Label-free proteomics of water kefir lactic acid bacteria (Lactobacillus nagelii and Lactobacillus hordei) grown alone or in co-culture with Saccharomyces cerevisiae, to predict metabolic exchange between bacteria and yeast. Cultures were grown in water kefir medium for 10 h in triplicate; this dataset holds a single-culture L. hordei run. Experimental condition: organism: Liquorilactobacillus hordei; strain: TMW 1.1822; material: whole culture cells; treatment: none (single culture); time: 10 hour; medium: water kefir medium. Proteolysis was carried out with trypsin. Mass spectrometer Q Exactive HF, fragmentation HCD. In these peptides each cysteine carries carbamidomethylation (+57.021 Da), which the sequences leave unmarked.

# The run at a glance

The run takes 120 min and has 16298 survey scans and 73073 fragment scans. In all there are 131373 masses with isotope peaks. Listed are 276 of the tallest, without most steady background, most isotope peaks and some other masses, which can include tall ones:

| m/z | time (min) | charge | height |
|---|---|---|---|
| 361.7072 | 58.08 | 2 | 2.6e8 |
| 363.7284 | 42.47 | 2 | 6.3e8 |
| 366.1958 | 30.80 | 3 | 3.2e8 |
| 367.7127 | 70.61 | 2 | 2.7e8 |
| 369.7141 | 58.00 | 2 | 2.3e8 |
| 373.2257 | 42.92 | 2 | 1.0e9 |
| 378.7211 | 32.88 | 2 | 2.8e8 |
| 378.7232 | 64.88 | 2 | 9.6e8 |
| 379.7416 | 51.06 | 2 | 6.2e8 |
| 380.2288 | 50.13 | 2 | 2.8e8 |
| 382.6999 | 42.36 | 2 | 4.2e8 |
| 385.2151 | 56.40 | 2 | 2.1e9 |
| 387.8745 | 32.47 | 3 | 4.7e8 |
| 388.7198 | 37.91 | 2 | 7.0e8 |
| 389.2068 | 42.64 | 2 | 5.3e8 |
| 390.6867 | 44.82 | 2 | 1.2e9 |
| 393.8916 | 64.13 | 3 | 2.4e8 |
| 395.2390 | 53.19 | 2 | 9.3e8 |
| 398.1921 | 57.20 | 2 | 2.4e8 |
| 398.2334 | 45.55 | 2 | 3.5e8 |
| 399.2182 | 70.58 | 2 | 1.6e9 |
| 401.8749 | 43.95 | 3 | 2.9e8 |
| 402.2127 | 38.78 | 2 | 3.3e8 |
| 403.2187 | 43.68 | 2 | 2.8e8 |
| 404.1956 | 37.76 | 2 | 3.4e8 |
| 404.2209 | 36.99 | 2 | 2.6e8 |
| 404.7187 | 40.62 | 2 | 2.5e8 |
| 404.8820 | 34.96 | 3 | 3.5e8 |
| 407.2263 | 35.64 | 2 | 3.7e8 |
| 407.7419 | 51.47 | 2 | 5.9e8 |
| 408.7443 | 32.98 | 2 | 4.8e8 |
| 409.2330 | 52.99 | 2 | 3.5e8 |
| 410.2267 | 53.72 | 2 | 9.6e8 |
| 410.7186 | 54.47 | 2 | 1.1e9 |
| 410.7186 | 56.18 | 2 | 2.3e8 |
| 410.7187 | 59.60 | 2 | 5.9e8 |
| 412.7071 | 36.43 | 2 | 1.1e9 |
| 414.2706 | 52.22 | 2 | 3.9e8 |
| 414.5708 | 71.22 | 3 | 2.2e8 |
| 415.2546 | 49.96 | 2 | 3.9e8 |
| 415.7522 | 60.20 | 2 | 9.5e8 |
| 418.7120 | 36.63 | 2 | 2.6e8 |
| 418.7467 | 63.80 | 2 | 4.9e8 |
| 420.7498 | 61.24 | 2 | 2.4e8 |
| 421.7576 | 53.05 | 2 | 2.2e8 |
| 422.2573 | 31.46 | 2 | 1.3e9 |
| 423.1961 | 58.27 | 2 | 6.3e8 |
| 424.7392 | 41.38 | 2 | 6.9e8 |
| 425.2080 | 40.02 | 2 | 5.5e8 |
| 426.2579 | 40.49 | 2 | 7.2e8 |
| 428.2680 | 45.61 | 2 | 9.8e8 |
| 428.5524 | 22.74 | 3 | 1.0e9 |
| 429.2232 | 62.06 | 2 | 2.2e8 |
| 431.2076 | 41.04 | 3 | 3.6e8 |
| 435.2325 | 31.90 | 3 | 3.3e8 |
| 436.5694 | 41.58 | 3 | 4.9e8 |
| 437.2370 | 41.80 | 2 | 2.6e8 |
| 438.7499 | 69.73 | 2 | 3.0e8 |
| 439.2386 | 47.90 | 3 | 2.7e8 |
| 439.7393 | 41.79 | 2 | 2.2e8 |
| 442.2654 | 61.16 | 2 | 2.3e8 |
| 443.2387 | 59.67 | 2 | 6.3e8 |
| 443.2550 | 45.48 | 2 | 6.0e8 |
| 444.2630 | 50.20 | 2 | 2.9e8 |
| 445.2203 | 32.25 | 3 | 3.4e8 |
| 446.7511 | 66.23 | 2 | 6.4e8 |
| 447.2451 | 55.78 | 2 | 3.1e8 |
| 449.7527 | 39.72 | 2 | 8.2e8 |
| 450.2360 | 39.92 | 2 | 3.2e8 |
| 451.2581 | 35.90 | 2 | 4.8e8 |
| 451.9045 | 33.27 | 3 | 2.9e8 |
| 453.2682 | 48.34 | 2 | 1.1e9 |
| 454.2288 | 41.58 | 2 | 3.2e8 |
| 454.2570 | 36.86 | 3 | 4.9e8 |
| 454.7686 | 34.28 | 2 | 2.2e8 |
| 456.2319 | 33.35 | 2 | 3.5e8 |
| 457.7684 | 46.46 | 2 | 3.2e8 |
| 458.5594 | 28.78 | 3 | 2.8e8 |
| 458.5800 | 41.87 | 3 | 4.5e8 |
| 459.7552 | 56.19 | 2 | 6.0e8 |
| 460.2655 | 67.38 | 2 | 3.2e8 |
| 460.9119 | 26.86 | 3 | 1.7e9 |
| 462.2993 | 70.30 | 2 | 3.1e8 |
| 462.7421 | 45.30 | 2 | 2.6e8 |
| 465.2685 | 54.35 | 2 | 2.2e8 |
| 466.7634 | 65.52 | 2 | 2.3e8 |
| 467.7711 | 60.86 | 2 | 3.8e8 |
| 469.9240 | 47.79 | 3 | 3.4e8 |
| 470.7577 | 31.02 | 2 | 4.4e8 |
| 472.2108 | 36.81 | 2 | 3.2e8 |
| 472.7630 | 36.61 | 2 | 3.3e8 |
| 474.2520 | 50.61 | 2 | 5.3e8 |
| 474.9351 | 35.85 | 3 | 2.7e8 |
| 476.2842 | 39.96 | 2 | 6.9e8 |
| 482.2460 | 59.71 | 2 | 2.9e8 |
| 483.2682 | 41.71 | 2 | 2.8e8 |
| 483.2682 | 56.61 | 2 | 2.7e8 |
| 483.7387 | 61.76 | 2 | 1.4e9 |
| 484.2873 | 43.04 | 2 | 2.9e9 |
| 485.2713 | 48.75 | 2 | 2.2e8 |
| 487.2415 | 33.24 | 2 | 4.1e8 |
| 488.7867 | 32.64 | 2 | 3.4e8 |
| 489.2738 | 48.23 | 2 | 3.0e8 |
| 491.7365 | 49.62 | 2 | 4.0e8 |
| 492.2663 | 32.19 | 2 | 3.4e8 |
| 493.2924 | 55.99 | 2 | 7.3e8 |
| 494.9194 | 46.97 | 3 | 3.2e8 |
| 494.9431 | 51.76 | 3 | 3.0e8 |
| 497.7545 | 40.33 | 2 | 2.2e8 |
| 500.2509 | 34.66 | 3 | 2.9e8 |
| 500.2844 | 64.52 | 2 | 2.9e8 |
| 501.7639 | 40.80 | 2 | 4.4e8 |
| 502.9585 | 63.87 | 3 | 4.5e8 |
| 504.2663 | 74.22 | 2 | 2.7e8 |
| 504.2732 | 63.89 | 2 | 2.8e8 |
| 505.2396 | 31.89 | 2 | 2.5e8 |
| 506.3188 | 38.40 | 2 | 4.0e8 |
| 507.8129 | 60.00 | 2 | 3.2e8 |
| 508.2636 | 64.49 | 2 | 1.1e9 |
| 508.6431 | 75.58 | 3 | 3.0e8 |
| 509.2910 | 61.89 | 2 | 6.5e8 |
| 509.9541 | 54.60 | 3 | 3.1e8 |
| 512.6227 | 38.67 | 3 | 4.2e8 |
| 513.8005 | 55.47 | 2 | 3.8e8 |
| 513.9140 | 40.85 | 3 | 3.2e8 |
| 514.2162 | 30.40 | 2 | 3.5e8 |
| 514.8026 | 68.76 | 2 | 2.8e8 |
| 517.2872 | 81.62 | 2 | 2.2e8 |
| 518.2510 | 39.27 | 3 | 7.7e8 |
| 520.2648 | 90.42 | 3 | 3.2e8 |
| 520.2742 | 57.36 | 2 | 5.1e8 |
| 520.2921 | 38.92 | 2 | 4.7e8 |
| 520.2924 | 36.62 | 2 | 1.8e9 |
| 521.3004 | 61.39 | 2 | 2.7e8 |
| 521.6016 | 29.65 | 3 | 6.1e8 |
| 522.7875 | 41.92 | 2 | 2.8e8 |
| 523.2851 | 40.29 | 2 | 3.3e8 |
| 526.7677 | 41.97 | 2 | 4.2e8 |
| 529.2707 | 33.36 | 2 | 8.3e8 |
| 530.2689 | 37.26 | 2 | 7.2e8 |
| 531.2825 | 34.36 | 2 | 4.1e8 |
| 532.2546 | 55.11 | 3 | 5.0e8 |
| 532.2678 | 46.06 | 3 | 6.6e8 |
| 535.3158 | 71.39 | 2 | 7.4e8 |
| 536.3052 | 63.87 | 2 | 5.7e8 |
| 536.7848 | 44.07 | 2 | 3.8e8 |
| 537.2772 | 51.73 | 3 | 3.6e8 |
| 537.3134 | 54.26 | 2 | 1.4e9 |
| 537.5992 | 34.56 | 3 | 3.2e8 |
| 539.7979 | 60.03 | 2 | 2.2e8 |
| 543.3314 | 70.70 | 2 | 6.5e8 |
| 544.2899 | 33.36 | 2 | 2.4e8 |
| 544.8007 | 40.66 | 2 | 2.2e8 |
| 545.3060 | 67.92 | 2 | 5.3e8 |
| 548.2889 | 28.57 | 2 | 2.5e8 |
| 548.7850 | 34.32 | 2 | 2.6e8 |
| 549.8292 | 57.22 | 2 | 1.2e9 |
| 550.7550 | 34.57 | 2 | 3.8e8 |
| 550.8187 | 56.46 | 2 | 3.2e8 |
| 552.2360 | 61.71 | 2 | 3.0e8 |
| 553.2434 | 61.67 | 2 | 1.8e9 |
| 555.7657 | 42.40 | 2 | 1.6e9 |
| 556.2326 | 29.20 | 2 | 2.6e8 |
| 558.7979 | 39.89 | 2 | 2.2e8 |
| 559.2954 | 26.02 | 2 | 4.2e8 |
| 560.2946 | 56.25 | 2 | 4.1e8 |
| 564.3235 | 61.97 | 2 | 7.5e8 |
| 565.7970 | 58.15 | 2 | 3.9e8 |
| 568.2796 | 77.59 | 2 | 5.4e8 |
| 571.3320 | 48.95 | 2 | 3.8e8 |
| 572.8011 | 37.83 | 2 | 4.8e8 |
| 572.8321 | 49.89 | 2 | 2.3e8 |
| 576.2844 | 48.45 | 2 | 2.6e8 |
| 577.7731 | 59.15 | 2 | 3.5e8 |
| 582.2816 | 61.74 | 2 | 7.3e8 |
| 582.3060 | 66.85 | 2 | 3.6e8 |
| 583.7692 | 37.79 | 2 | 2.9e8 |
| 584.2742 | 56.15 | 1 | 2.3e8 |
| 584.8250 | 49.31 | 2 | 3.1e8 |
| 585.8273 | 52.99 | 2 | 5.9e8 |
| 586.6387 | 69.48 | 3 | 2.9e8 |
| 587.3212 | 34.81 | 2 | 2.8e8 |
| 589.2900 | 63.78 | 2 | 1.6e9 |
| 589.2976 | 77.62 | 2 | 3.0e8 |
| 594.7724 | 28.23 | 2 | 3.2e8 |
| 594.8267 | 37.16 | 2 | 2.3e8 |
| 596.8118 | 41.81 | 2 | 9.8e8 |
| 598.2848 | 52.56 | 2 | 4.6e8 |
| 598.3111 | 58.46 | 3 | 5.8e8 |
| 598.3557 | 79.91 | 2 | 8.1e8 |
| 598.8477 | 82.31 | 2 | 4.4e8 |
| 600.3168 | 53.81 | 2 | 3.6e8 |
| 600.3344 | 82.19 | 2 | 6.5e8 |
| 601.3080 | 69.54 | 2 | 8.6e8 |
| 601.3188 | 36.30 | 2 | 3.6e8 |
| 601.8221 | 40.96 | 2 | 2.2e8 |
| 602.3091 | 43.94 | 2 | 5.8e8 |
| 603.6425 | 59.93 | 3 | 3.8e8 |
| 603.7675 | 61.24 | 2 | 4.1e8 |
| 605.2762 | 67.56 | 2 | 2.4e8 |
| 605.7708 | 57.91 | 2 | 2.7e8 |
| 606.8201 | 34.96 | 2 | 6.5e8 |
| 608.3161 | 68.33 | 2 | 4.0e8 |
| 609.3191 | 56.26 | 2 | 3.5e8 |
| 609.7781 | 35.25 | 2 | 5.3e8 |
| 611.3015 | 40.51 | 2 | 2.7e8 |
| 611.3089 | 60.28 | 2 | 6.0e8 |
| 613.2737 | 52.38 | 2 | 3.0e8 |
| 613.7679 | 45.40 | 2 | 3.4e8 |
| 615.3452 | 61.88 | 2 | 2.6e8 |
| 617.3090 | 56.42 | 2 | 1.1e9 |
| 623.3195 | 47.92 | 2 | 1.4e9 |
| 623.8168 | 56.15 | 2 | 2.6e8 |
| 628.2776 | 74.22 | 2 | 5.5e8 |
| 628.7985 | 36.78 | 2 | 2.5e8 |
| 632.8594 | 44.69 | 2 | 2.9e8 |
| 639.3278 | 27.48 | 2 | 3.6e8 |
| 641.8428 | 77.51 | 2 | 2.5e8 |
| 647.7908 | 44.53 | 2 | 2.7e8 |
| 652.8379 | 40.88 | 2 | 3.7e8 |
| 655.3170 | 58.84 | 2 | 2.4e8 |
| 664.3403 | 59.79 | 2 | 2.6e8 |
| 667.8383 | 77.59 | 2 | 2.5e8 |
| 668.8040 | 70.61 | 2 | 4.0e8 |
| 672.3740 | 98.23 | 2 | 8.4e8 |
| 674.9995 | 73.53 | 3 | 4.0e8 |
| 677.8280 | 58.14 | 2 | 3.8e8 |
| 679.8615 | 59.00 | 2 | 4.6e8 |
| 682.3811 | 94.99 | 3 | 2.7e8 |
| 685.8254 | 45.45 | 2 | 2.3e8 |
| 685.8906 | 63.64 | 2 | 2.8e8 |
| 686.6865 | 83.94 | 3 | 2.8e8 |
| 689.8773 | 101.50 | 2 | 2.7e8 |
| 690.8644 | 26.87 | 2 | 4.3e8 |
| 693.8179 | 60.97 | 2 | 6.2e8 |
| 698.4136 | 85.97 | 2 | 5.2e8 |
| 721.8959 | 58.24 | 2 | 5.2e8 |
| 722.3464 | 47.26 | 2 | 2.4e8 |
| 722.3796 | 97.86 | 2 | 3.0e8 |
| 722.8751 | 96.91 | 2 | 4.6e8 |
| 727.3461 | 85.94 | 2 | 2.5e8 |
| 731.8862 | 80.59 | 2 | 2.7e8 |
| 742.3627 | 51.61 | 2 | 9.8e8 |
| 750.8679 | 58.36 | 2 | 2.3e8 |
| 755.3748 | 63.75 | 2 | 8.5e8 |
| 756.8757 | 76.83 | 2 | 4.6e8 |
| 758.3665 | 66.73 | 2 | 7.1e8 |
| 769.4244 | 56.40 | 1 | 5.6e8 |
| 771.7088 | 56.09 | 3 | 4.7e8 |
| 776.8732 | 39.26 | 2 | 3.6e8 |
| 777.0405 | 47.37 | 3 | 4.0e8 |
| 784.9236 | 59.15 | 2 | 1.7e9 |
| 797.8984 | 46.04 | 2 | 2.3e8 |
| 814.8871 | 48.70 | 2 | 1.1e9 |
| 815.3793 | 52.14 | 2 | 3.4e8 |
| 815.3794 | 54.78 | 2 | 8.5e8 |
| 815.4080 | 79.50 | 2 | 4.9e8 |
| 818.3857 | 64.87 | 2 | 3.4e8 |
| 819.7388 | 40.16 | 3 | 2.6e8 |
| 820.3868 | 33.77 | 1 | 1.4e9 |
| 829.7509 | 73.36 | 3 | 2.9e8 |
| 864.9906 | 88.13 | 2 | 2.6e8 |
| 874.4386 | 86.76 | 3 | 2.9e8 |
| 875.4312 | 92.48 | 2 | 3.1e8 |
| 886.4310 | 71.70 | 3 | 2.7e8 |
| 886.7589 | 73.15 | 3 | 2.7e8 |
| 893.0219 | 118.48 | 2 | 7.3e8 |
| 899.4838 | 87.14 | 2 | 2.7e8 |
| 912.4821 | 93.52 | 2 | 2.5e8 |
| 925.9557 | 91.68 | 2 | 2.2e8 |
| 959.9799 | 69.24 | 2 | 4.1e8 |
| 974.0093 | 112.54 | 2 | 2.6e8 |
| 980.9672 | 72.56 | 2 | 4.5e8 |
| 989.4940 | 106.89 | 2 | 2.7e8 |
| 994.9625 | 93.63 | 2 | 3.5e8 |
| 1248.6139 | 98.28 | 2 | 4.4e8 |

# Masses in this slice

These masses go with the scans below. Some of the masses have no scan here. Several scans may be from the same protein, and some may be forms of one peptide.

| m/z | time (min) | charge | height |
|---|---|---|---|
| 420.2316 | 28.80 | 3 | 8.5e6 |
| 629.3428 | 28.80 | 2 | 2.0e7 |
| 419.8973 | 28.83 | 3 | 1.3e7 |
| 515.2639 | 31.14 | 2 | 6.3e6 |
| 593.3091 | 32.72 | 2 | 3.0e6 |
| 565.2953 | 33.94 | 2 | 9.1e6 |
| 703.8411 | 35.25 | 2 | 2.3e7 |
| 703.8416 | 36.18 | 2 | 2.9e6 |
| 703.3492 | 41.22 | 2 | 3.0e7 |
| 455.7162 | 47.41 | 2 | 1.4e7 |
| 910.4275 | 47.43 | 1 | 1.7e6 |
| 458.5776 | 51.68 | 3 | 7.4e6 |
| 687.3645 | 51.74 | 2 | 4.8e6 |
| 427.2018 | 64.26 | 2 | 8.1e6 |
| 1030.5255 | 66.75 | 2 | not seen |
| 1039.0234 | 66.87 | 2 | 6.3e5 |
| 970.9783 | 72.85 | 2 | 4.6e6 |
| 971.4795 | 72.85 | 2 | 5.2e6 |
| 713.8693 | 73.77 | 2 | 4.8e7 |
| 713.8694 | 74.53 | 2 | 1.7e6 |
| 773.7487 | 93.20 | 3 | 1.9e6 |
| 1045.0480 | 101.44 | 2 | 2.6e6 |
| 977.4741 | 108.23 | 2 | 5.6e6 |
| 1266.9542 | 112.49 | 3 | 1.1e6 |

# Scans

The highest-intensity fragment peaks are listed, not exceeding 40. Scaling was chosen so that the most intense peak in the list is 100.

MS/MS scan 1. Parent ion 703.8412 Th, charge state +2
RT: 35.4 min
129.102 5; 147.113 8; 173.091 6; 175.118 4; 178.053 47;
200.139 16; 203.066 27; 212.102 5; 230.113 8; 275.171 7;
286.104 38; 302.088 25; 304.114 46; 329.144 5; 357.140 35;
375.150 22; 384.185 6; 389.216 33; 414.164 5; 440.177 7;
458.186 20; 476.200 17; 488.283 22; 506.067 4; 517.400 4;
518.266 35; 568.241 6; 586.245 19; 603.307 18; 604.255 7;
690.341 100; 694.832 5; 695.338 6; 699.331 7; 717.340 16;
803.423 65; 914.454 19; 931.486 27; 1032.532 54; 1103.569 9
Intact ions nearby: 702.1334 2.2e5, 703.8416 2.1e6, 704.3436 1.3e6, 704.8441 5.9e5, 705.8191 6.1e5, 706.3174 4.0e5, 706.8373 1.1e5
Marked peaks: 129.102 = y1-H2O | 147.113 = y1 | 173.091 = internal TA | 203.066 = b2 | 212.102 = internal TQ-H2O | 230.113 = internal TQ | 275.171 = y2 | 286.104 = b3-H2O | 304.114 = b3 | 329.144 = internal DVN | 357.140 = b4-H2O | 375.150 = b4 | 389.216 = y3 | 458.186 = b5-H2O | 476.200 = b5 | 488.283 = y4 | 586.245 = b6-H2O | 603.307 = y5 | 604.255 = b6 | 690.341 = y6 | 694.832 = precursor-H2O++ | 695.338 = precursor-H2O++ isotope | 699.331 = b7-H2O | 717.340 = b7 | 803.423 = y7 | 914.454 = y8-NH3 | 931.486 = y8 | 1032.532 = y9 | 1103.569 = y10
Top hit: SDTATQISDVNQK
Probability: 99%
Source protein: NlpC/P60 domain-containing protein (BSQ49_02730, A0A3S6QSG0, Liquorilactobacillus hordei)

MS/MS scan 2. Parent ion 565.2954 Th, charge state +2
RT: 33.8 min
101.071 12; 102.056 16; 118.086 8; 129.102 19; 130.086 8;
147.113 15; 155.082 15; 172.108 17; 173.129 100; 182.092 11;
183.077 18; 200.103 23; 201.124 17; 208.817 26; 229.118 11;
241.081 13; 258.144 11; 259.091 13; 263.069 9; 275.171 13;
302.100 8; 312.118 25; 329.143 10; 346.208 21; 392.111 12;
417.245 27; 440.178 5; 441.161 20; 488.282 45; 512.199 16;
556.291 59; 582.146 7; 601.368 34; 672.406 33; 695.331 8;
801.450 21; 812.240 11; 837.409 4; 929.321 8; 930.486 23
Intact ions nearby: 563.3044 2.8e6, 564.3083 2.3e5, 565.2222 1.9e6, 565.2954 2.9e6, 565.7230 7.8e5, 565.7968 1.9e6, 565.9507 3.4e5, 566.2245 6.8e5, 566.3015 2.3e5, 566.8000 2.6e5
Marked peaks: 101.071 = a1 | 102.056 = immonium E | 129.102 = y1-H2O | 130.086 = y1-NH3 | 147.113 = y1 | 172.108 = a2 | 182.092 = b2-H2O | 183.077 = b2-NH3 | 200.103 = b2 | 241.081 = internal EE-H2O | 258.144 = y2-NH3 | 259.091 = internal EE | 275.171 = y2 | 312.118 = b3-NH3 | 329.143 = b3 | 346.208 = y3 | 417.245 = y4 | 440.178 = b4-H2O | 441.161 = b4-NH3 | 488.282 = y5 | 512.199 = b5-NH3 | 556.291 = precursor-H2O++ | 601.368 = y6 | 672.406 = y7 | 695.331 = b7-H2O | 801.450 = y8 | 837.409 = b9-H2O | 930.486 = y9
Top hit: QAEEALAAAQK
Probability: 99%
Source protein: NlpC/P60 domain-containing protein (BSQ49_02730, A0A3S6QSG0, Liquorilactobacillus hordei)

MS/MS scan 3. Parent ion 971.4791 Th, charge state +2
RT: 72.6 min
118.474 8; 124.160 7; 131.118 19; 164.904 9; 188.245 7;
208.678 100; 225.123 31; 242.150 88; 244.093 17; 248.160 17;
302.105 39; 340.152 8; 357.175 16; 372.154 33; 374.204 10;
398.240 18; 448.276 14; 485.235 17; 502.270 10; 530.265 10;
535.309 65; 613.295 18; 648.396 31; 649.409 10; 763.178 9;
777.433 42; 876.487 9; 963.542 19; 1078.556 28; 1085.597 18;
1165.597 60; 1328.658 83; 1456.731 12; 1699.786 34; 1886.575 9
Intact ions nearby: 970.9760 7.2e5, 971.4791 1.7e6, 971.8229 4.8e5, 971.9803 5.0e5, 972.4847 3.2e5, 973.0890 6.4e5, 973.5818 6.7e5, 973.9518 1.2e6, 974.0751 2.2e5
Marked peaks: 225.123 = b2-NH3 | 242.150 = b2 | 244.093 = internal QD | 248.160 = y2 | 340.152 = b3-NH3 | 357.175 = b3 | 372.154 = internal QDQ | 448.276 = y4 | 485.235 = b4 | 535.309 = y5 | 613.295 = b5 | 648.396 = y6 | 777.433 = y7 | 963.542 = y9 | 1078.556 = y10 | 1165.597 = y11 | 1328.658 = y12 | 1456.731 = y13 | 1699.786 = y15
Top hit: LQDQQYSDSVEISSLTK as its M+1 isotope
Probability: 99%
Source protein: NlpC/P60 domain-containing protein (BSQ49_02730, A0A3S6QSG0, Liquorilactobacillus hordei)

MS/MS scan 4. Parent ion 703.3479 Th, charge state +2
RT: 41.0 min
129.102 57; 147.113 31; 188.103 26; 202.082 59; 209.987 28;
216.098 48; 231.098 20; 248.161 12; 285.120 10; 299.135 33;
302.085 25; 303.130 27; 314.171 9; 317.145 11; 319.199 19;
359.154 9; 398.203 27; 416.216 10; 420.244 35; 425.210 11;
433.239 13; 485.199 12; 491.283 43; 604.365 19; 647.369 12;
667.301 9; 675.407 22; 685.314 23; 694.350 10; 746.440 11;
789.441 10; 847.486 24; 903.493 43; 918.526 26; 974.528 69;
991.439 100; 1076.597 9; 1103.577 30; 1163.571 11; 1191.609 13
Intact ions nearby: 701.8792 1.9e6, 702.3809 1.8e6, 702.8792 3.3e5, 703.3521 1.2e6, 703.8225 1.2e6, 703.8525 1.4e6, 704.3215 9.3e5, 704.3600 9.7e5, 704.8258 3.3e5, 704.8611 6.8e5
Marked peaks: 129.102 = y1-H2O | 147.113 = y1 | 202.082 = b2 | 231.098 = internal TE | 248.161 = y2 | 285.120 = b3-H2O | 303.130 = b3 | 319.199 = y3 | 420.244 = y4 | 485.199 = b5-H2O | 491.283 = y5 | 604.365 = y6 | 675.407 = y7 | 694.350 = precursor-H2O++ | 789.441 = y8 | 903.493 = y9 | 974.528 = y10 | 1103.577 = y11
Top hit: SNTEANNALATATK
Probability: 99%
Source protein: NlpC/P60 domain-containing protein (BSQ49_02730, A0A3S6QSG0, Liquorilactobacillus hordei)
Further peaks fit a co-eluting peptide: NTDGTATVTITQGK [z=2] - 216.098 = b2 | 433.239 = y4 | 647.369 = y6 | 746.440 = y7 | 847.486 = y8 | 918.526 = y9 | 1076.597 = y11

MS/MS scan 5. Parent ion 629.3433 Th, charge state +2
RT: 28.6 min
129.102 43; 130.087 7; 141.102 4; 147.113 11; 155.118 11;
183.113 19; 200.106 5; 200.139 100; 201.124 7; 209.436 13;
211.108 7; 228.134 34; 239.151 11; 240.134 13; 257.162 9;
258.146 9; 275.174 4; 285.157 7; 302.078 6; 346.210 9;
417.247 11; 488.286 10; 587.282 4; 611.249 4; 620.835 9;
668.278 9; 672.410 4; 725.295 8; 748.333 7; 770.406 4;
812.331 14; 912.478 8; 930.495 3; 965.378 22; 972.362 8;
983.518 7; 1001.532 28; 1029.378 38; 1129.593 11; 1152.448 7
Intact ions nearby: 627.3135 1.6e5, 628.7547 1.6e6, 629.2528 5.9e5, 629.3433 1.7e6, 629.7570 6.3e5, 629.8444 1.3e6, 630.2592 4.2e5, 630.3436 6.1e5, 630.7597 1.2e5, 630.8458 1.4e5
Relative to scan 2, the neutral mass is about 128.10 Da heavier. The peaks in common include that scan's y1, y2, y3, y4, y5, y7 and y9.
Marked peaks: 129.102 = y1-H2O | 130.087 = y1-NH3 | 147.113 = y1 | 239.151 = b2-H2O | 240.134 = b2-NH3 | 257.162 = b2 | 258.146 = y2-NH3 | 275.174 = y2 | 346.210 = y3 | 417.247 = y4 | 488.286 = y5 | 620.835 = precursor-NH3++ | 672.410 = y7 | 770.406 = b7 | 912.478 = b9 | 930.495 = y9 | 983.518 = b10 | 1001.532 = y10 | 1129.593 = y11
Top hit: KQAEEALAAAQK
Probability: 99%
Source protein: NlpC/P60 domain-containing protein (BSQ49_02730, A0A3S6QSG0, Liquorilactobacillus hordei)

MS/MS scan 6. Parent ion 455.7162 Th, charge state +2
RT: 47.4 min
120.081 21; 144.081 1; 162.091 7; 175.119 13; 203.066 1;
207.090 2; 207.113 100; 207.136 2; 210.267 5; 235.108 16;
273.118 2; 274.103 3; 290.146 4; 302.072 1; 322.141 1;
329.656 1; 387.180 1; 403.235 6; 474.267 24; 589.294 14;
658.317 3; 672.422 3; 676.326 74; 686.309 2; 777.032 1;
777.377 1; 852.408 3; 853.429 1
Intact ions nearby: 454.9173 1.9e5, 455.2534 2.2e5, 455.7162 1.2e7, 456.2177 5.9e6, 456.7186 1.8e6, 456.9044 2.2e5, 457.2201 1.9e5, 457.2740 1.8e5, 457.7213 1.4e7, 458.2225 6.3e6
Marked peaks: 120.081 = immonium F | 175.119 = y1 | 203.066 = internal SD | 207.113 = a2 | 235.108 = b2 | 273.118 = y2-NH3 | 274.103 = internal SDA | 290.146 = y2 | 322.141 = b3 | 474.267 = y4 | 589.294 = y5 | 658.317 = y6-H2O | 676.326 = y6
Top hit: SFSDAIDR
Probability: 99%
Source protein: NlpC/P60 domain-containing protein (BSQ49_02730, A0A3S6QSG0, Liquorilactobacillus hordei)

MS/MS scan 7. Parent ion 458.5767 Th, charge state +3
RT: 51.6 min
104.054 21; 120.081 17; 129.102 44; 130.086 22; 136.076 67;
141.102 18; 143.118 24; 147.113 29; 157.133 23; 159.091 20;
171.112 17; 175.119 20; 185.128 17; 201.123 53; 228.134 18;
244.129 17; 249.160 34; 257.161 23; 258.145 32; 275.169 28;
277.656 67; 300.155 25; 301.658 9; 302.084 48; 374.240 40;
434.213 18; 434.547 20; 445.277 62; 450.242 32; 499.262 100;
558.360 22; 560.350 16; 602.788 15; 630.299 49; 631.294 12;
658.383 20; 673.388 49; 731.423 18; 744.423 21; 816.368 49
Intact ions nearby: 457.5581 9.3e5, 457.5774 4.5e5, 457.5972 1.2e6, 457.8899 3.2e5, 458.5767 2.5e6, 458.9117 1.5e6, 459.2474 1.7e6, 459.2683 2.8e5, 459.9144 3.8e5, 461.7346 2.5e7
Marked peaks: 104.054 = immonium M | 129.102 = y1-H2O | 130.086 = y1-NH3 | 143.118 = internal AV-CO | 147.113 = y1 | 157.133 = internal LA-CO | 171.112 = internal AV | 185.128 = internal LA | 228.134 = internal VQ | 257.161 = y2-H2O | 258.145 = y2-NH3 | 275.169 = y2 | 300.155 = internal ADL | 374.240 = y3 | 445.277 = y4 | 499.262 = b4 | 558.360 = y5 | 630.299 = b5 | 673.388 = y6 | 744.423 = y7 | 816.368 = b7
Top hit: LRNDMADLAVQK
Probability: 99%
Source protein: NlpC/P60 domain-containing protein (BSQ49_02730, A0A3S6QSG0, Liquorilactobacillus hordei)

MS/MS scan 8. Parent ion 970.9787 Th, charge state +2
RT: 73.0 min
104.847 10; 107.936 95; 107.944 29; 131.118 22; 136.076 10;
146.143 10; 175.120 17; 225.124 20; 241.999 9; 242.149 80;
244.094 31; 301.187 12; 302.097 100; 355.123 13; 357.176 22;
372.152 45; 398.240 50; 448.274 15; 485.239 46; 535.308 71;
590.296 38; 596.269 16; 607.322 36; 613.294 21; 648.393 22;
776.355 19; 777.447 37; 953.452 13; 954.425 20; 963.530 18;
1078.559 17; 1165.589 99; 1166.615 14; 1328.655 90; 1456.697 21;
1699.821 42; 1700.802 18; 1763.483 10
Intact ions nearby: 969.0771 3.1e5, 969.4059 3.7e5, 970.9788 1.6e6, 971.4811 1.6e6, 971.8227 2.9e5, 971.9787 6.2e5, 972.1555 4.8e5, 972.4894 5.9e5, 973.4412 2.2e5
Marked peaks: 136.076 = immonium Y | 225.124 = b2-NH3 | 242.149 = b2 | 244.094 = internal QD | 357.176 = b3 | 372.152 = internal QDQ | 448.274 = y4 | 485.239 = b4 | 535.308 = y5 | 596.269 = b5-NH3 | 613.294 = b5 | 648.393 = y6 | 776.355 = b6 | 963.530 = y9 | 1078.559 = y10 | 1165.589 = y11 | 1328.655 = y12 | 1456.697 = y13 | 1699.821 = y15
Top hit: LQDQQYSDSVEISSLTK
Probability: 99%
Source protein: NlpC/P60 domain-containing protein (BSQ49_02730, A0A3S6QSG0, Liquorilactobacillus hordei)

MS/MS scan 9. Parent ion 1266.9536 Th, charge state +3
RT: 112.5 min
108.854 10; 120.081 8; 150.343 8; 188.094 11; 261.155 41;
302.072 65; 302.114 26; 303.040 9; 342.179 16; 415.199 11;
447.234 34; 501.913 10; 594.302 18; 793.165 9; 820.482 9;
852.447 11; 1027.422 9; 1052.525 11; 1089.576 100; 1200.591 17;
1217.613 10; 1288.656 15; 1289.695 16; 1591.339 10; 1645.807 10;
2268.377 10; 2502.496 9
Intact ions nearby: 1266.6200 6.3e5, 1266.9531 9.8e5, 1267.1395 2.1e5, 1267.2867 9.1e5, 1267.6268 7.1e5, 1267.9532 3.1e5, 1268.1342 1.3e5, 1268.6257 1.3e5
Marked peaks: 120.081 = immonium F | 261.155 = y3 | 447.234 = y4 | 594.302 = y5 | 820.482 = y7 | 852.447 = b8 | 1089.576 = y10 | 1200.591 = y11-NH3 | 1217.613 = y11 | 1288.656 = y12
Top hit: FGVSLPHNTVSQEGYVTYESVSQAQPGDLLFWGGK as its M+1 isotope
Probability: 55%
Alternatives: other - 45%
Source protein: NlpC/P60 domain-containing protein (BSQ49_02730, A0A3S6QSG0, Liquorilactobacillus hordei), if the peptide is right

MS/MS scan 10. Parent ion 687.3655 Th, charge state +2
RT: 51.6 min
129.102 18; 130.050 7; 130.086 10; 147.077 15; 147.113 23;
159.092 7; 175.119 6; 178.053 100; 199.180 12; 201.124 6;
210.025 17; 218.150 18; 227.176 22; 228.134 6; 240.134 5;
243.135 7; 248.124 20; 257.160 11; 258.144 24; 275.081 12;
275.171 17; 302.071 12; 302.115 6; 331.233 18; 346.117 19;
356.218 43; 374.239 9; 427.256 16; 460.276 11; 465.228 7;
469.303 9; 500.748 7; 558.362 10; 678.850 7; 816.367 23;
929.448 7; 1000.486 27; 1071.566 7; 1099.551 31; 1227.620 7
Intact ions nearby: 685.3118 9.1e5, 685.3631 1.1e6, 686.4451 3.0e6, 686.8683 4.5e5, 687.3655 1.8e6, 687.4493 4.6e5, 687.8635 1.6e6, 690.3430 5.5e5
Same neutral mass as scan 7, at another charge and at about the same time. Recurring here: scan 7's b7, y1, y2, y3 and y5.
Marked peaks: 129.102 = y1-H2O | 130.086 = y1-NH3 | 147.113 = y1 | 257.160 = y2-H2O | 258.144 = y2-NH3 | 275.171 = y2 | 374.239 = y3 | 465.228 = b8++ | 500.748 = b9++ | 558.362 = y5 | 678.850 = precursor-NH3++ | 816.367 = b7 | 929.448 = b8 | 1000.486 = b9 | 1071.566 = a10 | 1099.551 = b10 | 1227.620 = b11
Top hit: LRNDMADLAVQK
Probability: 90%
Source protein: NlpC/P60 domain-containing protein (BSQ49_02730, A0A3S6QSG0, Liquorilactobacillus hordei)

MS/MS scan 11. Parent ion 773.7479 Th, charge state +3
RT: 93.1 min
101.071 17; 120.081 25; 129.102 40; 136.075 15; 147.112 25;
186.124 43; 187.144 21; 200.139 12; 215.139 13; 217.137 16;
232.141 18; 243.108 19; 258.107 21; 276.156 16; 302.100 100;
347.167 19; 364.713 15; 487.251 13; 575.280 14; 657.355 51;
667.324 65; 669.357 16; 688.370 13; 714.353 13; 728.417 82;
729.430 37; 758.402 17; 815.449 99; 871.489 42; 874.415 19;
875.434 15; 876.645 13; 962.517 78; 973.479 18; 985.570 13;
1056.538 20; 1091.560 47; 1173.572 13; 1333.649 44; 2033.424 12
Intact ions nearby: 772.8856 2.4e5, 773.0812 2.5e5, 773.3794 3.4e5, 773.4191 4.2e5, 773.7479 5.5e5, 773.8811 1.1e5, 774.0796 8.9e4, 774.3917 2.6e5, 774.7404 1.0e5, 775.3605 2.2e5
Marked peaks: 101.071 = immonium Q | 120.081 = immonium F | 129.102 = y1-H2O | 147.112 = y1 | 187.144 = internal TI-CO | 215.139 = internal TI | 243.108 = internal NQ | 258.107 = internal EQ | 276.156 = y2 | 364.713 = y6++ | 487.251 = b4 | 657.355 = b6 | 669.357 = b12-H2O++ | 728.417 = y6 | 758.402 = b7 | 815.449 = y7 | 871.489 = b8 | 962.517 = y8 | 1091.560 = y9 | 1333.649 = y11
Top hit: TKEQAVTILNQEFSPIEIEK as its M+2 isotope
Probability: 98%
Source protein: Uncharacterized protein (BSQ49_01820, A0A3Q8CL84, Liquorilactobacillus hordei)

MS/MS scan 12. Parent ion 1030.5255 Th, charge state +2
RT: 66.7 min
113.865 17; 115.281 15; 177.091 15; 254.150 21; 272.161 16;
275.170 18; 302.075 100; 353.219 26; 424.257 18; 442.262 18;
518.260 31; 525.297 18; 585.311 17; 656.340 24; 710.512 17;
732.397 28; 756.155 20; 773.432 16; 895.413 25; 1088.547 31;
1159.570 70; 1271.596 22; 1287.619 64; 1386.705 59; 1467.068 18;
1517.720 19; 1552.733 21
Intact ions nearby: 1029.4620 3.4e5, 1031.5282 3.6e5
Marked peaks: 254.150 = b3-H2O | 272.161 = b3 | 275.170 = y2 | 353.219 = b4-H2O | 424.257 = b5-H2O | 442.262 = b5 | 518.260 = y4 | 525.297 = b6-H2O | 656.340 = b7-H2O | 732.397 = y6 | 773.432 = b8 | 1088.547 = y9 | 1159.570 = y10 | 1287.619 = y11 | 1386.705 = y12 | 1517.720 = y13
Top hit: VATVATMVQANNQTLQDQK
Probability: 99%
Source protein: NlpC/P60 domain-containing protein (BSQ49_02730, A0A3S6QSG0, Liquorilactobacillus hordei)

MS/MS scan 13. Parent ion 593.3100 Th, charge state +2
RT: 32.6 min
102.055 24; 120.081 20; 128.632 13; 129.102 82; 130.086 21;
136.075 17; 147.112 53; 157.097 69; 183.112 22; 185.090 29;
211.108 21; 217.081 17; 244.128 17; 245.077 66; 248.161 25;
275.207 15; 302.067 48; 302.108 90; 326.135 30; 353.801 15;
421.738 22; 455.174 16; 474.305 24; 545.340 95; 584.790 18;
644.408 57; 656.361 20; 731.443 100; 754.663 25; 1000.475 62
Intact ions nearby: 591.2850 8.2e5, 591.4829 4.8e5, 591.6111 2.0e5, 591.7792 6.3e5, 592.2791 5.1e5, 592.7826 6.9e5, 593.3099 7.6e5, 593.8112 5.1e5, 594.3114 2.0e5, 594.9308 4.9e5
Marked peaks: 102.055 = immonium E | 129.102 = y1-H2O | 130.086 = y1-NH3 | 147.112 = y1 | 183.112 = a2 | 211.108 = b2 | 217.081 = internal ES | 245.077 = internal DE | 275.207 = y2 | 326.135 = b3 | 421.738 = y8-H2O++ | 455.174 = b4 | 474.305 = y4 | 545.340 = y5 | 584.790 = precursor-NH3++ | 644.408 = y6 | 731.443 = y7
Top hit: [Gln->pyro-Glu]-QVDESVAAQKK
Probability: 99%
Source protein: NlpC/P60 domain-containing protein (BSQ49_02730, A0A3S6QSG0, Liquorilactobacillus hordei)

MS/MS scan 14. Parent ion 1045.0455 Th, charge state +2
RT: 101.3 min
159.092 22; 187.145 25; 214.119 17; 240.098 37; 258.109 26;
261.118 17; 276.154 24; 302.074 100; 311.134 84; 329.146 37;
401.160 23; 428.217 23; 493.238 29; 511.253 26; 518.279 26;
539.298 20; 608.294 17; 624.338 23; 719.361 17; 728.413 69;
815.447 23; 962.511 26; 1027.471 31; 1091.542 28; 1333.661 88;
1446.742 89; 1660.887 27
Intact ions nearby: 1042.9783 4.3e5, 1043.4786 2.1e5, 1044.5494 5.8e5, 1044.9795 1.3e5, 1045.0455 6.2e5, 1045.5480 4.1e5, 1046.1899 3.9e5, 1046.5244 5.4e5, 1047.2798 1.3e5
Marked peaks: 240.098 = b2-H2O | 258.109 = b2 | 276.154 = y2 | 311.134 = b3-H2O | 329.146 = b3 | 428.217 = b4 | 511.253 = b5-H2O | 518.279 = y4 | 624.338 = b6-H2O | 728.413 = y6 | 815.447 = y7 | 962.511 = y8 | 1091.542 = y9 | 1333.661 = y11 | 1446.742 = y12 | 1660.887 = y14
Top hit: EQAVTILNQEFSPIEIEK as its M+1 isotope
Probability: 99%
Source protein: Uncharacterized protein (BSQ49_01820, A0A3Q8CL84, Liquorilactobacillus hordei)

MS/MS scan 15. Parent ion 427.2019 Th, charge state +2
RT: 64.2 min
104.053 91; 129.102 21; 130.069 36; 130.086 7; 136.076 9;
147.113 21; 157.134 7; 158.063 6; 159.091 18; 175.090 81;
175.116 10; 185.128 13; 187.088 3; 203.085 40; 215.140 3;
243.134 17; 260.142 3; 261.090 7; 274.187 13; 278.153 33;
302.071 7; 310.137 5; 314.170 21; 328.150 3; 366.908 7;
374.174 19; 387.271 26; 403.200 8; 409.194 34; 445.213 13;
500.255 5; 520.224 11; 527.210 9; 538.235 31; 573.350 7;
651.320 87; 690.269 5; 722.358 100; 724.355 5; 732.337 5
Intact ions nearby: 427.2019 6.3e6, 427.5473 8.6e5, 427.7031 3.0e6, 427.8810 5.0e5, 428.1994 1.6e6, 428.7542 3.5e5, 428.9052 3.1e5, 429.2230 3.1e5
Marked peaks: 104.053 = immonium M | 129.102 = y1-H2O | 130.086 = y1-NH3 | 147.113 = y1 | 157.134 = internal AL-CO | 175.090 = a2 | 185.128 = internal AL | 203.085 = b2 | 215.140 = internal LE-CO | 243.134 = internal LE | 260.142 = y2-H2O | 261.090 = internal EM | 278.153 = y2 | 314.170 = internal ALE | 374.174 = internal LEM | 409.194 = y3 | 445.213 = b4 | 520.224 = y4-H2O | 538.235 = y4 | 651.320 = y5 | 722.358 = y6
Top hit: MALEMMK
Probability: 99%
Source protein: Uncharacterized protein (BSQ49_01820, A0A3Q8CL84, Liquorilactobacillus hordei)

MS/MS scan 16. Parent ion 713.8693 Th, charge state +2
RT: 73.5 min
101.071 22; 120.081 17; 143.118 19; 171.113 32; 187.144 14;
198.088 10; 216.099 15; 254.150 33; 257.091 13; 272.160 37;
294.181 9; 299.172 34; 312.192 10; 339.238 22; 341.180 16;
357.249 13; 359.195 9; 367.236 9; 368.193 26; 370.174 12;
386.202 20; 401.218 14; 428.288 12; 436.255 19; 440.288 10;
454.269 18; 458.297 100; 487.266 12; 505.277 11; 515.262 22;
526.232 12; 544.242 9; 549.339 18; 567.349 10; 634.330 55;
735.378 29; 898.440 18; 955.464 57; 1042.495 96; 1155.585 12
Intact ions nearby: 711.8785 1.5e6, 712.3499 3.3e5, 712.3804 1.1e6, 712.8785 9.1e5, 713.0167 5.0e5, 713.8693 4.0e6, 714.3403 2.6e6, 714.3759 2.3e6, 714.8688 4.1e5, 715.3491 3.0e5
Marked peaks: 120.081 = immonium F | 143.118 = a2 | 171.113 = b2 | 254.150 = b3-H2O | 272.160 = b3 | 359.195 = internal GTIS | 367.236 = b4-H2O | 368.193 = y7++ | 454.269 = b5-H2O | 634.330 = y6 | 735.378 = y7 | 898.440 = y8 | 955.464 = y9 | 1042.495 = y10 | 1155.585 = y11
Top hit: IGTISGYTPSFAGR
Probability: 99%
Source protein: NlpC/P60 domain-containing protein (BSQ49_02730, A0A3S6QSG0, Liquorilactobacillus hordei)

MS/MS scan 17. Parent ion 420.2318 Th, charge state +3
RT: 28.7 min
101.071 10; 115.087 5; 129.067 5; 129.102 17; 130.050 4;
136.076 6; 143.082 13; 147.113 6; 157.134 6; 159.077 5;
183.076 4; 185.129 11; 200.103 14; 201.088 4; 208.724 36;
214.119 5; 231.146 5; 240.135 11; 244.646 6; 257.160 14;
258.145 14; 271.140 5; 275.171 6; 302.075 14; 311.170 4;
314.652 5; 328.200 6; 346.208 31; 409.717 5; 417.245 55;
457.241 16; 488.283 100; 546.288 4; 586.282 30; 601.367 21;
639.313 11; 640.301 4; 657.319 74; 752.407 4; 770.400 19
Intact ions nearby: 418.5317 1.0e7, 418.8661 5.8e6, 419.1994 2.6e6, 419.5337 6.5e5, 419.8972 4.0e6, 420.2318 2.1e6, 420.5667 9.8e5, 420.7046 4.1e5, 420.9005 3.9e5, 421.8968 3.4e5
Marked peaks: 101.071 = immonium Q | 115.087 = internal AA-CO | 129.102 = y1-H2O | 143.082 = internal AA | 147.113 = y1 | 157.134 = internal AL-CO | 183.076 = internal AE-H2O | 185.129 = internal AL | 200.103 = internal QA | 201.088 = internal AE | 214.119 = internal AAA | 240.135 = b2-NH3 | 244.646 = y5++ | 257.160 = b2 | 258.145 = y2-NH3 | 271.140 = internal AAQ | 275.171 = y2 | 311.170 = b3-NH3 | 328.200 = b3 | 346.208 = y3 | 417.245 = y4 | 457.241 = b4 | 488.283 = y5 | 586.282 = b5 | 601.367 = y6 | 639.313 = b6-H2O | 640.301 = b6-NH3 | 657.319 = b6 | 770.400 = b7
Top hit: KQAEEALAAAQK as its M+1 isotope
Probability: 99%
Source protein: NlpC/P60 domain-containing protein (BSQ49_02730, A0A3S6QSG0, Liquorilactobacillus hordei)

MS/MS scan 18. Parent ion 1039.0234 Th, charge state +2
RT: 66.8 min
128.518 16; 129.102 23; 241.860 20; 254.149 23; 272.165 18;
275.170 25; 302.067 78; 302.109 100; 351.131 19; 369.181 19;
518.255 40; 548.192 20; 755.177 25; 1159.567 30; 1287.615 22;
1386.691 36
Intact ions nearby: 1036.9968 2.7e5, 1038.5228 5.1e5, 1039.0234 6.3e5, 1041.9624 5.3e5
Marked peaks: 129.102 = y1-H2O | 254.149 = b3-H2O | 275.170 = y2 | 518.255 = y4 | 1159.567 = y10 | 1287.615 = y11 | 1386.691 = y12
Top hit: VATVATM[Oxidation]VQANNQTLQDQK as its M+1 isotope
Probability: 90%
Source protein: NlpC/P60 domain-containing protein (BSQ49_02730, A0A3S6QSG0, Liquorilactobacillus hordei)

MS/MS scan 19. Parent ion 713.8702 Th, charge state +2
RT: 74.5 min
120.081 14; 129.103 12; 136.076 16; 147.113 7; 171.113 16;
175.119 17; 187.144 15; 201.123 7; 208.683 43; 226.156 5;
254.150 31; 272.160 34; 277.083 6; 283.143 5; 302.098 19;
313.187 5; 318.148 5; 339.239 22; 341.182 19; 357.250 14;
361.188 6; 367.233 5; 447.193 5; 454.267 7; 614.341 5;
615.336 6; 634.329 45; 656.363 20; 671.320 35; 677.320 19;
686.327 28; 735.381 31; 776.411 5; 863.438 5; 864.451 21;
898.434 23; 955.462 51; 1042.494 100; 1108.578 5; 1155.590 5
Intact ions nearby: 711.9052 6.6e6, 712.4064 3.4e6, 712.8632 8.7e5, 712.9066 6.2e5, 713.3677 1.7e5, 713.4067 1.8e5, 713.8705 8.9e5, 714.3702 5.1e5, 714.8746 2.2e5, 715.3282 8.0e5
Same precursor as scan 16. The peaks in common include that scan's b2, b3, y6, y7, y8, y9 and y10.
Marked peaks: 120.081 = immonium F | 136.076 = immonium Y | 171.113 = b2 | 175.119 = y1 | 201.123 = internal IS | 254.150 = b3-H2O | 272.160 = b3 | 367.233 = b4-H2O | 454.267 = b5-H2O | 634.329 = y6 | 735.381 = y7 | 898.434 = y8 | 955.462 = y9 | 1042.494 = y10
Top hit: IGTISGYTPSFAGR
Probability: 99%
Source protein: NlpC/P60 domain-containing protein (BSQ49_02730, A0A3S6QSG0, Liquorilactobacillus hordei)

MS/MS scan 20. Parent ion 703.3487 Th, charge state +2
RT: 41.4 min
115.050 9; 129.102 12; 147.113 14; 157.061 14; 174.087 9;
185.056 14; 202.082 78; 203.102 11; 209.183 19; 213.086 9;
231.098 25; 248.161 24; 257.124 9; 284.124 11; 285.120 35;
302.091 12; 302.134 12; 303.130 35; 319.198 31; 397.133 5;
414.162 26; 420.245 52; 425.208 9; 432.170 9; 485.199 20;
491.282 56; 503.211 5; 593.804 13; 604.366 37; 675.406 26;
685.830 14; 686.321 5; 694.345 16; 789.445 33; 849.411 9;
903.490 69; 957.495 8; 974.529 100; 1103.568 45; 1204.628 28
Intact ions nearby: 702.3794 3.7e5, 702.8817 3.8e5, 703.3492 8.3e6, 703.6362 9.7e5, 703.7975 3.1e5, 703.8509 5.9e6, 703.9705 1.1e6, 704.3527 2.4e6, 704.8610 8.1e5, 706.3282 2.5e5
The same precursor as scan 4 and at about the same time. Shared peaks include that scan's y4, y5, y6, y7, y8, y9, y10 and y11.
Marked peaks: 129.102 = y1-H2O | 147.113 = y1 | 174.087 = a2 | 185.056 = b2-NH3 | 202.082 = b2 | 203.102 = internal TE-CO | 213.086 = internal TE-H2O | 231.098 = internal TE | 248.161 = y2 | 284.124 = internal TEA-H2O | 285.120 = b3-H2O | 302.134 = internal TEA | 303.130 = b3 | 319.198 = y3 | 414.162 = b4-H2O | 420.245 = y4 | 432.170 = b4 | 485.199 = b5-H2O | 491.282 = y5 | 503.211 = b5 | 593.804 = y12-H2O++ | 604.366 = y6 | 675.406 = y7 | 694.345 = precursor-H2O++ | 789.445 = y8 | 903.490 = y9 | 957.495 = y10-NH3 | 974.529 = y10 | 1103.568 = y11
Top hit: SNTEANNALATATK
Probability: 99%
Source protein: NlpC/P60 domain-containing protein (BSQ49_02730, A0A3S6QSG0, Liquorilactobacillus hordei)

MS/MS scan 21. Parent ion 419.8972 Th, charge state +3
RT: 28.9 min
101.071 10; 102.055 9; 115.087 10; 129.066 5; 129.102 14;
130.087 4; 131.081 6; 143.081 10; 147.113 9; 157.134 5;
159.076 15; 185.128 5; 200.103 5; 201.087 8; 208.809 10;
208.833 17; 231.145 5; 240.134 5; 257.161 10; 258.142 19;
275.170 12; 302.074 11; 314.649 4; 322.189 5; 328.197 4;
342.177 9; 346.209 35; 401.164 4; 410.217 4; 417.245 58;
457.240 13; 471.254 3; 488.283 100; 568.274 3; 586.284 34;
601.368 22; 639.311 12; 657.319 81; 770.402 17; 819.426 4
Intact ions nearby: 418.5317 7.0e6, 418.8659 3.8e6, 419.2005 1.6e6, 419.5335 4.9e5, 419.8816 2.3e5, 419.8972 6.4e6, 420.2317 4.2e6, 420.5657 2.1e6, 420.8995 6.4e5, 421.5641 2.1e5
Same neutral mass as scan 5, at another charge and at about the same time. The peaks in common include that scan's b2, b7, y1, y2, y3, y4 and y5.
Marked peaks: 101.071 = immonium Q | 102.055 = immonium E | 115.087 = internal AA-CO | 129.102 = y1-H2O | 130.087 = y1-NH3 | 143.081 = internal AA | 147.113 = y1 | 157.134 = internal AL-CO | 185.128 = internal AL | 200.103 = internal QA | 201.087 = internal AE | 240.134 = b2-NH3 | 257.161 = b2 | 258.142 = y2-NH3 | 275.170 = y2 | 328.197 = b3 | 342.177 = internal AAAQ | 346.209 = y3 | 401.164 = internal AEEA | 417.245 = y4 | 457.240 = b4 | 471.254 = y5-NH3 | 488.283 = y5 | 568.274 = b5-H2O | 586.284 = b5 | 601.368 = y6 | 639.311 = b6-H2O | 657.319 = b6 | 770.402 = b7
Top hit: KQAEEALAAAQK
Probability: 99%
Source protein: NlpC/P60 domain-containing protein (BSQ49_02730, A0A3S6QSG0, Liquorilactobacillus hordei)

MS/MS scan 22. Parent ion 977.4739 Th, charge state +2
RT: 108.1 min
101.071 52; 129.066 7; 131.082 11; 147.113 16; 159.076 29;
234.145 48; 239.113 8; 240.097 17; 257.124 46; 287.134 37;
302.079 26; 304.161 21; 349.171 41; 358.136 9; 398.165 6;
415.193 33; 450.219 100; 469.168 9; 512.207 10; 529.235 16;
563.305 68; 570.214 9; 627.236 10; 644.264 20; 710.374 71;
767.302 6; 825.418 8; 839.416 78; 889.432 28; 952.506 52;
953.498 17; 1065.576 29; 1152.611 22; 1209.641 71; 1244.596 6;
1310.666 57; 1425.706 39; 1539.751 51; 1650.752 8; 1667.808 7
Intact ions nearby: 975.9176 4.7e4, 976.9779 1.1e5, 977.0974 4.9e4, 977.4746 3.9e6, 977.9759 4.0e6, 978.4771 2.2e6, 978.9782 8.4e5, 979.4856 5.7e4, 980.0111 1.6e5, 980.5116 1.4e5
Marked peaks: 101.071 = immonium Q | 131.082 = a2 | 147.113 = y1 | 159.076 = b2 | 234.145 = y2 | 257.124 = internal QQ | 287.134 = b3 | 349.171 = y3 | 358.136 = internal QND | 398.165 = b4-NH3 | 415.193 = b4 | 450.219 = y4 | 512.207 = b5-NH3 | 529.235 = b5 | 563.305 = y5 | 627.236 = b6-NH3 | 644.264 = b6 | 710.374 = y6 | 839.416 = y7 | 889.432 = y16-H2O++ | 952.506 = y8 | 1065.576 = y9 | 1152.611 = y10 | 1209.641 = y11 | 1425.706 = y13 | 1539.751 = y14 | 1667.808 = y15
Top hit: SAQQNDTGSLIEFLTDSK
Probability: 99%
Source protein: NlpC/P60 domain-containing protein (BSQ49_02730, A0A3S6QSG0, Liquorilactobacillus hordei)

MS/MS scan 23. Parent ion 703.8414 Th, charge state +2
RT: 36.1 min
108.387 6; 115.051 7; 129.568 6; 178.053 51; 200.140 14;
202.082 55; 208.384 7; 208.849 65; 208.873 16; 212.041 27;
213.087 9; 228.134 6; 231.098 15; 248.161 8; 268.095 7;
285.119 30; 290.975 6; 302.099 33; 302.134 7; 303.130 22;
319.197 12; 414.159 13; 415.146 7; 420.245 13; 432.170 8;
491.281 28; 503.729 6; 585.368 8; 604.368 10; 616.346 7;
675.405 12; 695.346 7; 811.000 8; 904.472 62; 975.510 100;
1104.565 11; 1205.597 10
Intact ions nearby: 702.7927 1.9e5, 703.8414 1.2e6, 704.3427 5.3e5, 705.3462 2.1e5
Compared with scan 20, this peptide measures about 0.99 Da heavier. The peaks in common include that scan's b3, b4, y2, y3, y4, y5, y6 and y7. Shifted by that mass: that scan's y9 to 904.472, y10 to 975.510, y11 to 1104.565.
Marked peaks: 202.082 = b2 | 213.087 = internal TE-H2O | 231.098 = internal TE | 248.161 = y2 | 285.119 = b3-H2O | 302.134 = internal TEA | 303.130 = b3 | 319.197 = y3 | 414.159 = b4-H2O | 415.146 = b4-NH3 | 420.245 = y4 | 432.170 = b4 | 491.281 = y5 | 604.368 = y6 | 675.405 = y7 | 904.472 = y9 | 975.510 = y10 | 1104.565 = y11 | 1205.597 = y12
Top hit: SNTEANN[Deamidated]ALATATK
Probability: 55%
Alternatives: SNTEAN[Deamidated]NALATATK - 45%
These differ only in where the modification sits.
Source protein: NlpC/P60 domain-containing protein (BSQ49_02730, A0A3S6QSG0, Liquorilactobacillus hordei)

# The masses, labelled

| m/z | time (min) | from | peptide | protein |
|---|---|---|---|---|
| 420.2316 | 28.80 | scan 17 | KQAEEALAAAQK as its M+1 isotope | NlpC/P60 domain-containing protein (A0A3S6QSG0) |
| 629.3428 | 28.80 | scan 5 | KQAEEALAAAQK | NlpC/P60 domain-containing protein (A0A3S6QSG0) |
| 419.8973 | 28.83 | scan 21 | KQAEEALAAAQK | NlpC/P60 domain-containing protein (A0A3S6QSG0) |
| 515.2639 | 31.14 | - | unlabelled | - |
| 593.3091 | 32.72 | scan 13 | [Gln->pyro-Glu]-QVDESVAAQKK | NlpC/P60 domain-containing protein (A0A3S6QSG0) |
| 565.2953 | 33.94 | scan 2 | QAEEALAAAQK | NlpC/P60 domain-containing protein (A0A3S6QSG0) |
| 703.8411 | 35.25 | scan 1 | SDTATQISDVNQK | NlpC/P60 domain-containing protein (A0A3S6QSG0) |
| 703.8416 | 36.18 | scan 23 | SNTEANN[Deamidated]ALATATK (site uncertain) | NlpC/P60 domain-containing protein (A0A3S6QSG0) |
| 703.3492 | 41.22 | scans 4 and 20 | SNTEANNALATATK | NlpC/P60 domain-containing protein (A0A3S6QSG0) |
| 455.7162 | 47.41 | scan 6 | SFSDAIDR | NlpC/P60 domain-containing protein (A0A3S6QSG0) |
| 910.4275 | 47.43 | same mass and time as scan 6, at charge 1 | SFSDAIDR | NlpC/P60 domain-containing protein (A0A3S6QSG0) |
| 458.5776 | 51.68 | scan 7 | LRNDMADLAVQK | NlpC/P60 domain-containing protein (A0A3S6QSG0) |
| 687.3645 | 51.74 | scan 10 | LRNDMADLAVQK | NlpC/P60 domain-containing protein (A0A3S6QSG0) |
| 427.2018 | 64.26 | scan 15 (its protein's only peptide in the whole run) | MALEMMK | Uncharacterized protein (A0A3Q8CL84) (rests on one peptide) |
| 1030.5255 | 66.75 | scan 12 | VATVATMVQANNQTLQDQK | NlpC/P60 domain-containing protein (A0A3S6QSG0) |
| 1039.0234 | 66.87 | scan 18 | VATVATM[Oxidation]VQANNQTLQDQK as its M+1 isotope | NlpC/P60 domain-containing protein (A0A3S6QSG0) |
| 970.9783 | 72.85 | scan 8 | LQDQQYSDSVEISSLTK | NlpC/P60 domain-containing protein (A0A3S6QSG0) |
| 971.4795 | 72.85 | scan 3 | LQDQQYSDSVEISSLTK as its M+1 isotope | NlpC/P60 domain-containing protein (A0A3S6QSG0) |
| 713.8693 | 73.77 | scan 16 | IGTISGYTPSFAGR | NlpC/P60 domain-containing protein (A0A3S6QSG0) |
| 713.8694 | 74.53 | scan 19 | IGTISGYTPSFAGR | NlpC/P60 domain-containing protein (A0A3S6QSG0) |
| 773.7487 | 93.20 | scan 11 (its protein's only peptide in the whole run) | TKEQAVTILNQEFSPIEIEK as its M+2 isotope | Uncharacterized protein (A0A3Q8CL84) (rests on one peptide) |
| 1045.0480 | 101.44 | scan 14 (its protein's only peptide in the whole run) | EQAVTILNQEFSPIEIEK as its M+1 isotope | Uncharacterized protein (A0A3Q8CL84) (rests on one peptide) |
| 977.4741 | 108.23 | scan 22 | SAQQNDTGSLIEFLTDSK | NlpC/P60 domain-containing protein (A0A3S6QSG0) |
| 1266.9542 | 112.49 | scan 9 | FGVSLPHNTVSQEGYVTYESVSQAQPGDLLFWGGK as its M+1 isotope (uncertain) | NlpC/P60 domain-containing protein (A0A3S6QSG0), if the peptide is right |

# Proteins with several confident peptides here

- Scans 1, 2, 3, 4, 5, 6, 7, 8, 10, 12, 13, 16, 17, 18, 19, 20, 21, 22 and 23: 11 peptides of NlpC/P60 domain-containing protein (BSQ49_02730, A0A3S6QSG0, Liquorilactobacillus hordei). These scans cover residues 29-41, 59-75, 90-134, 146-156, 161-172, 187-198, 208-221 and 376-389 of its 391 residues. Scan 9 may belong here too.
- Scans 11, 14 and 15: 3 peptides of Uncharacterized protein (BSQ49_01820, A0A3Q8CL84, Liquorilactobacillus hordei). These scans cover residues 22-41 and 60-66 of its 97 residues.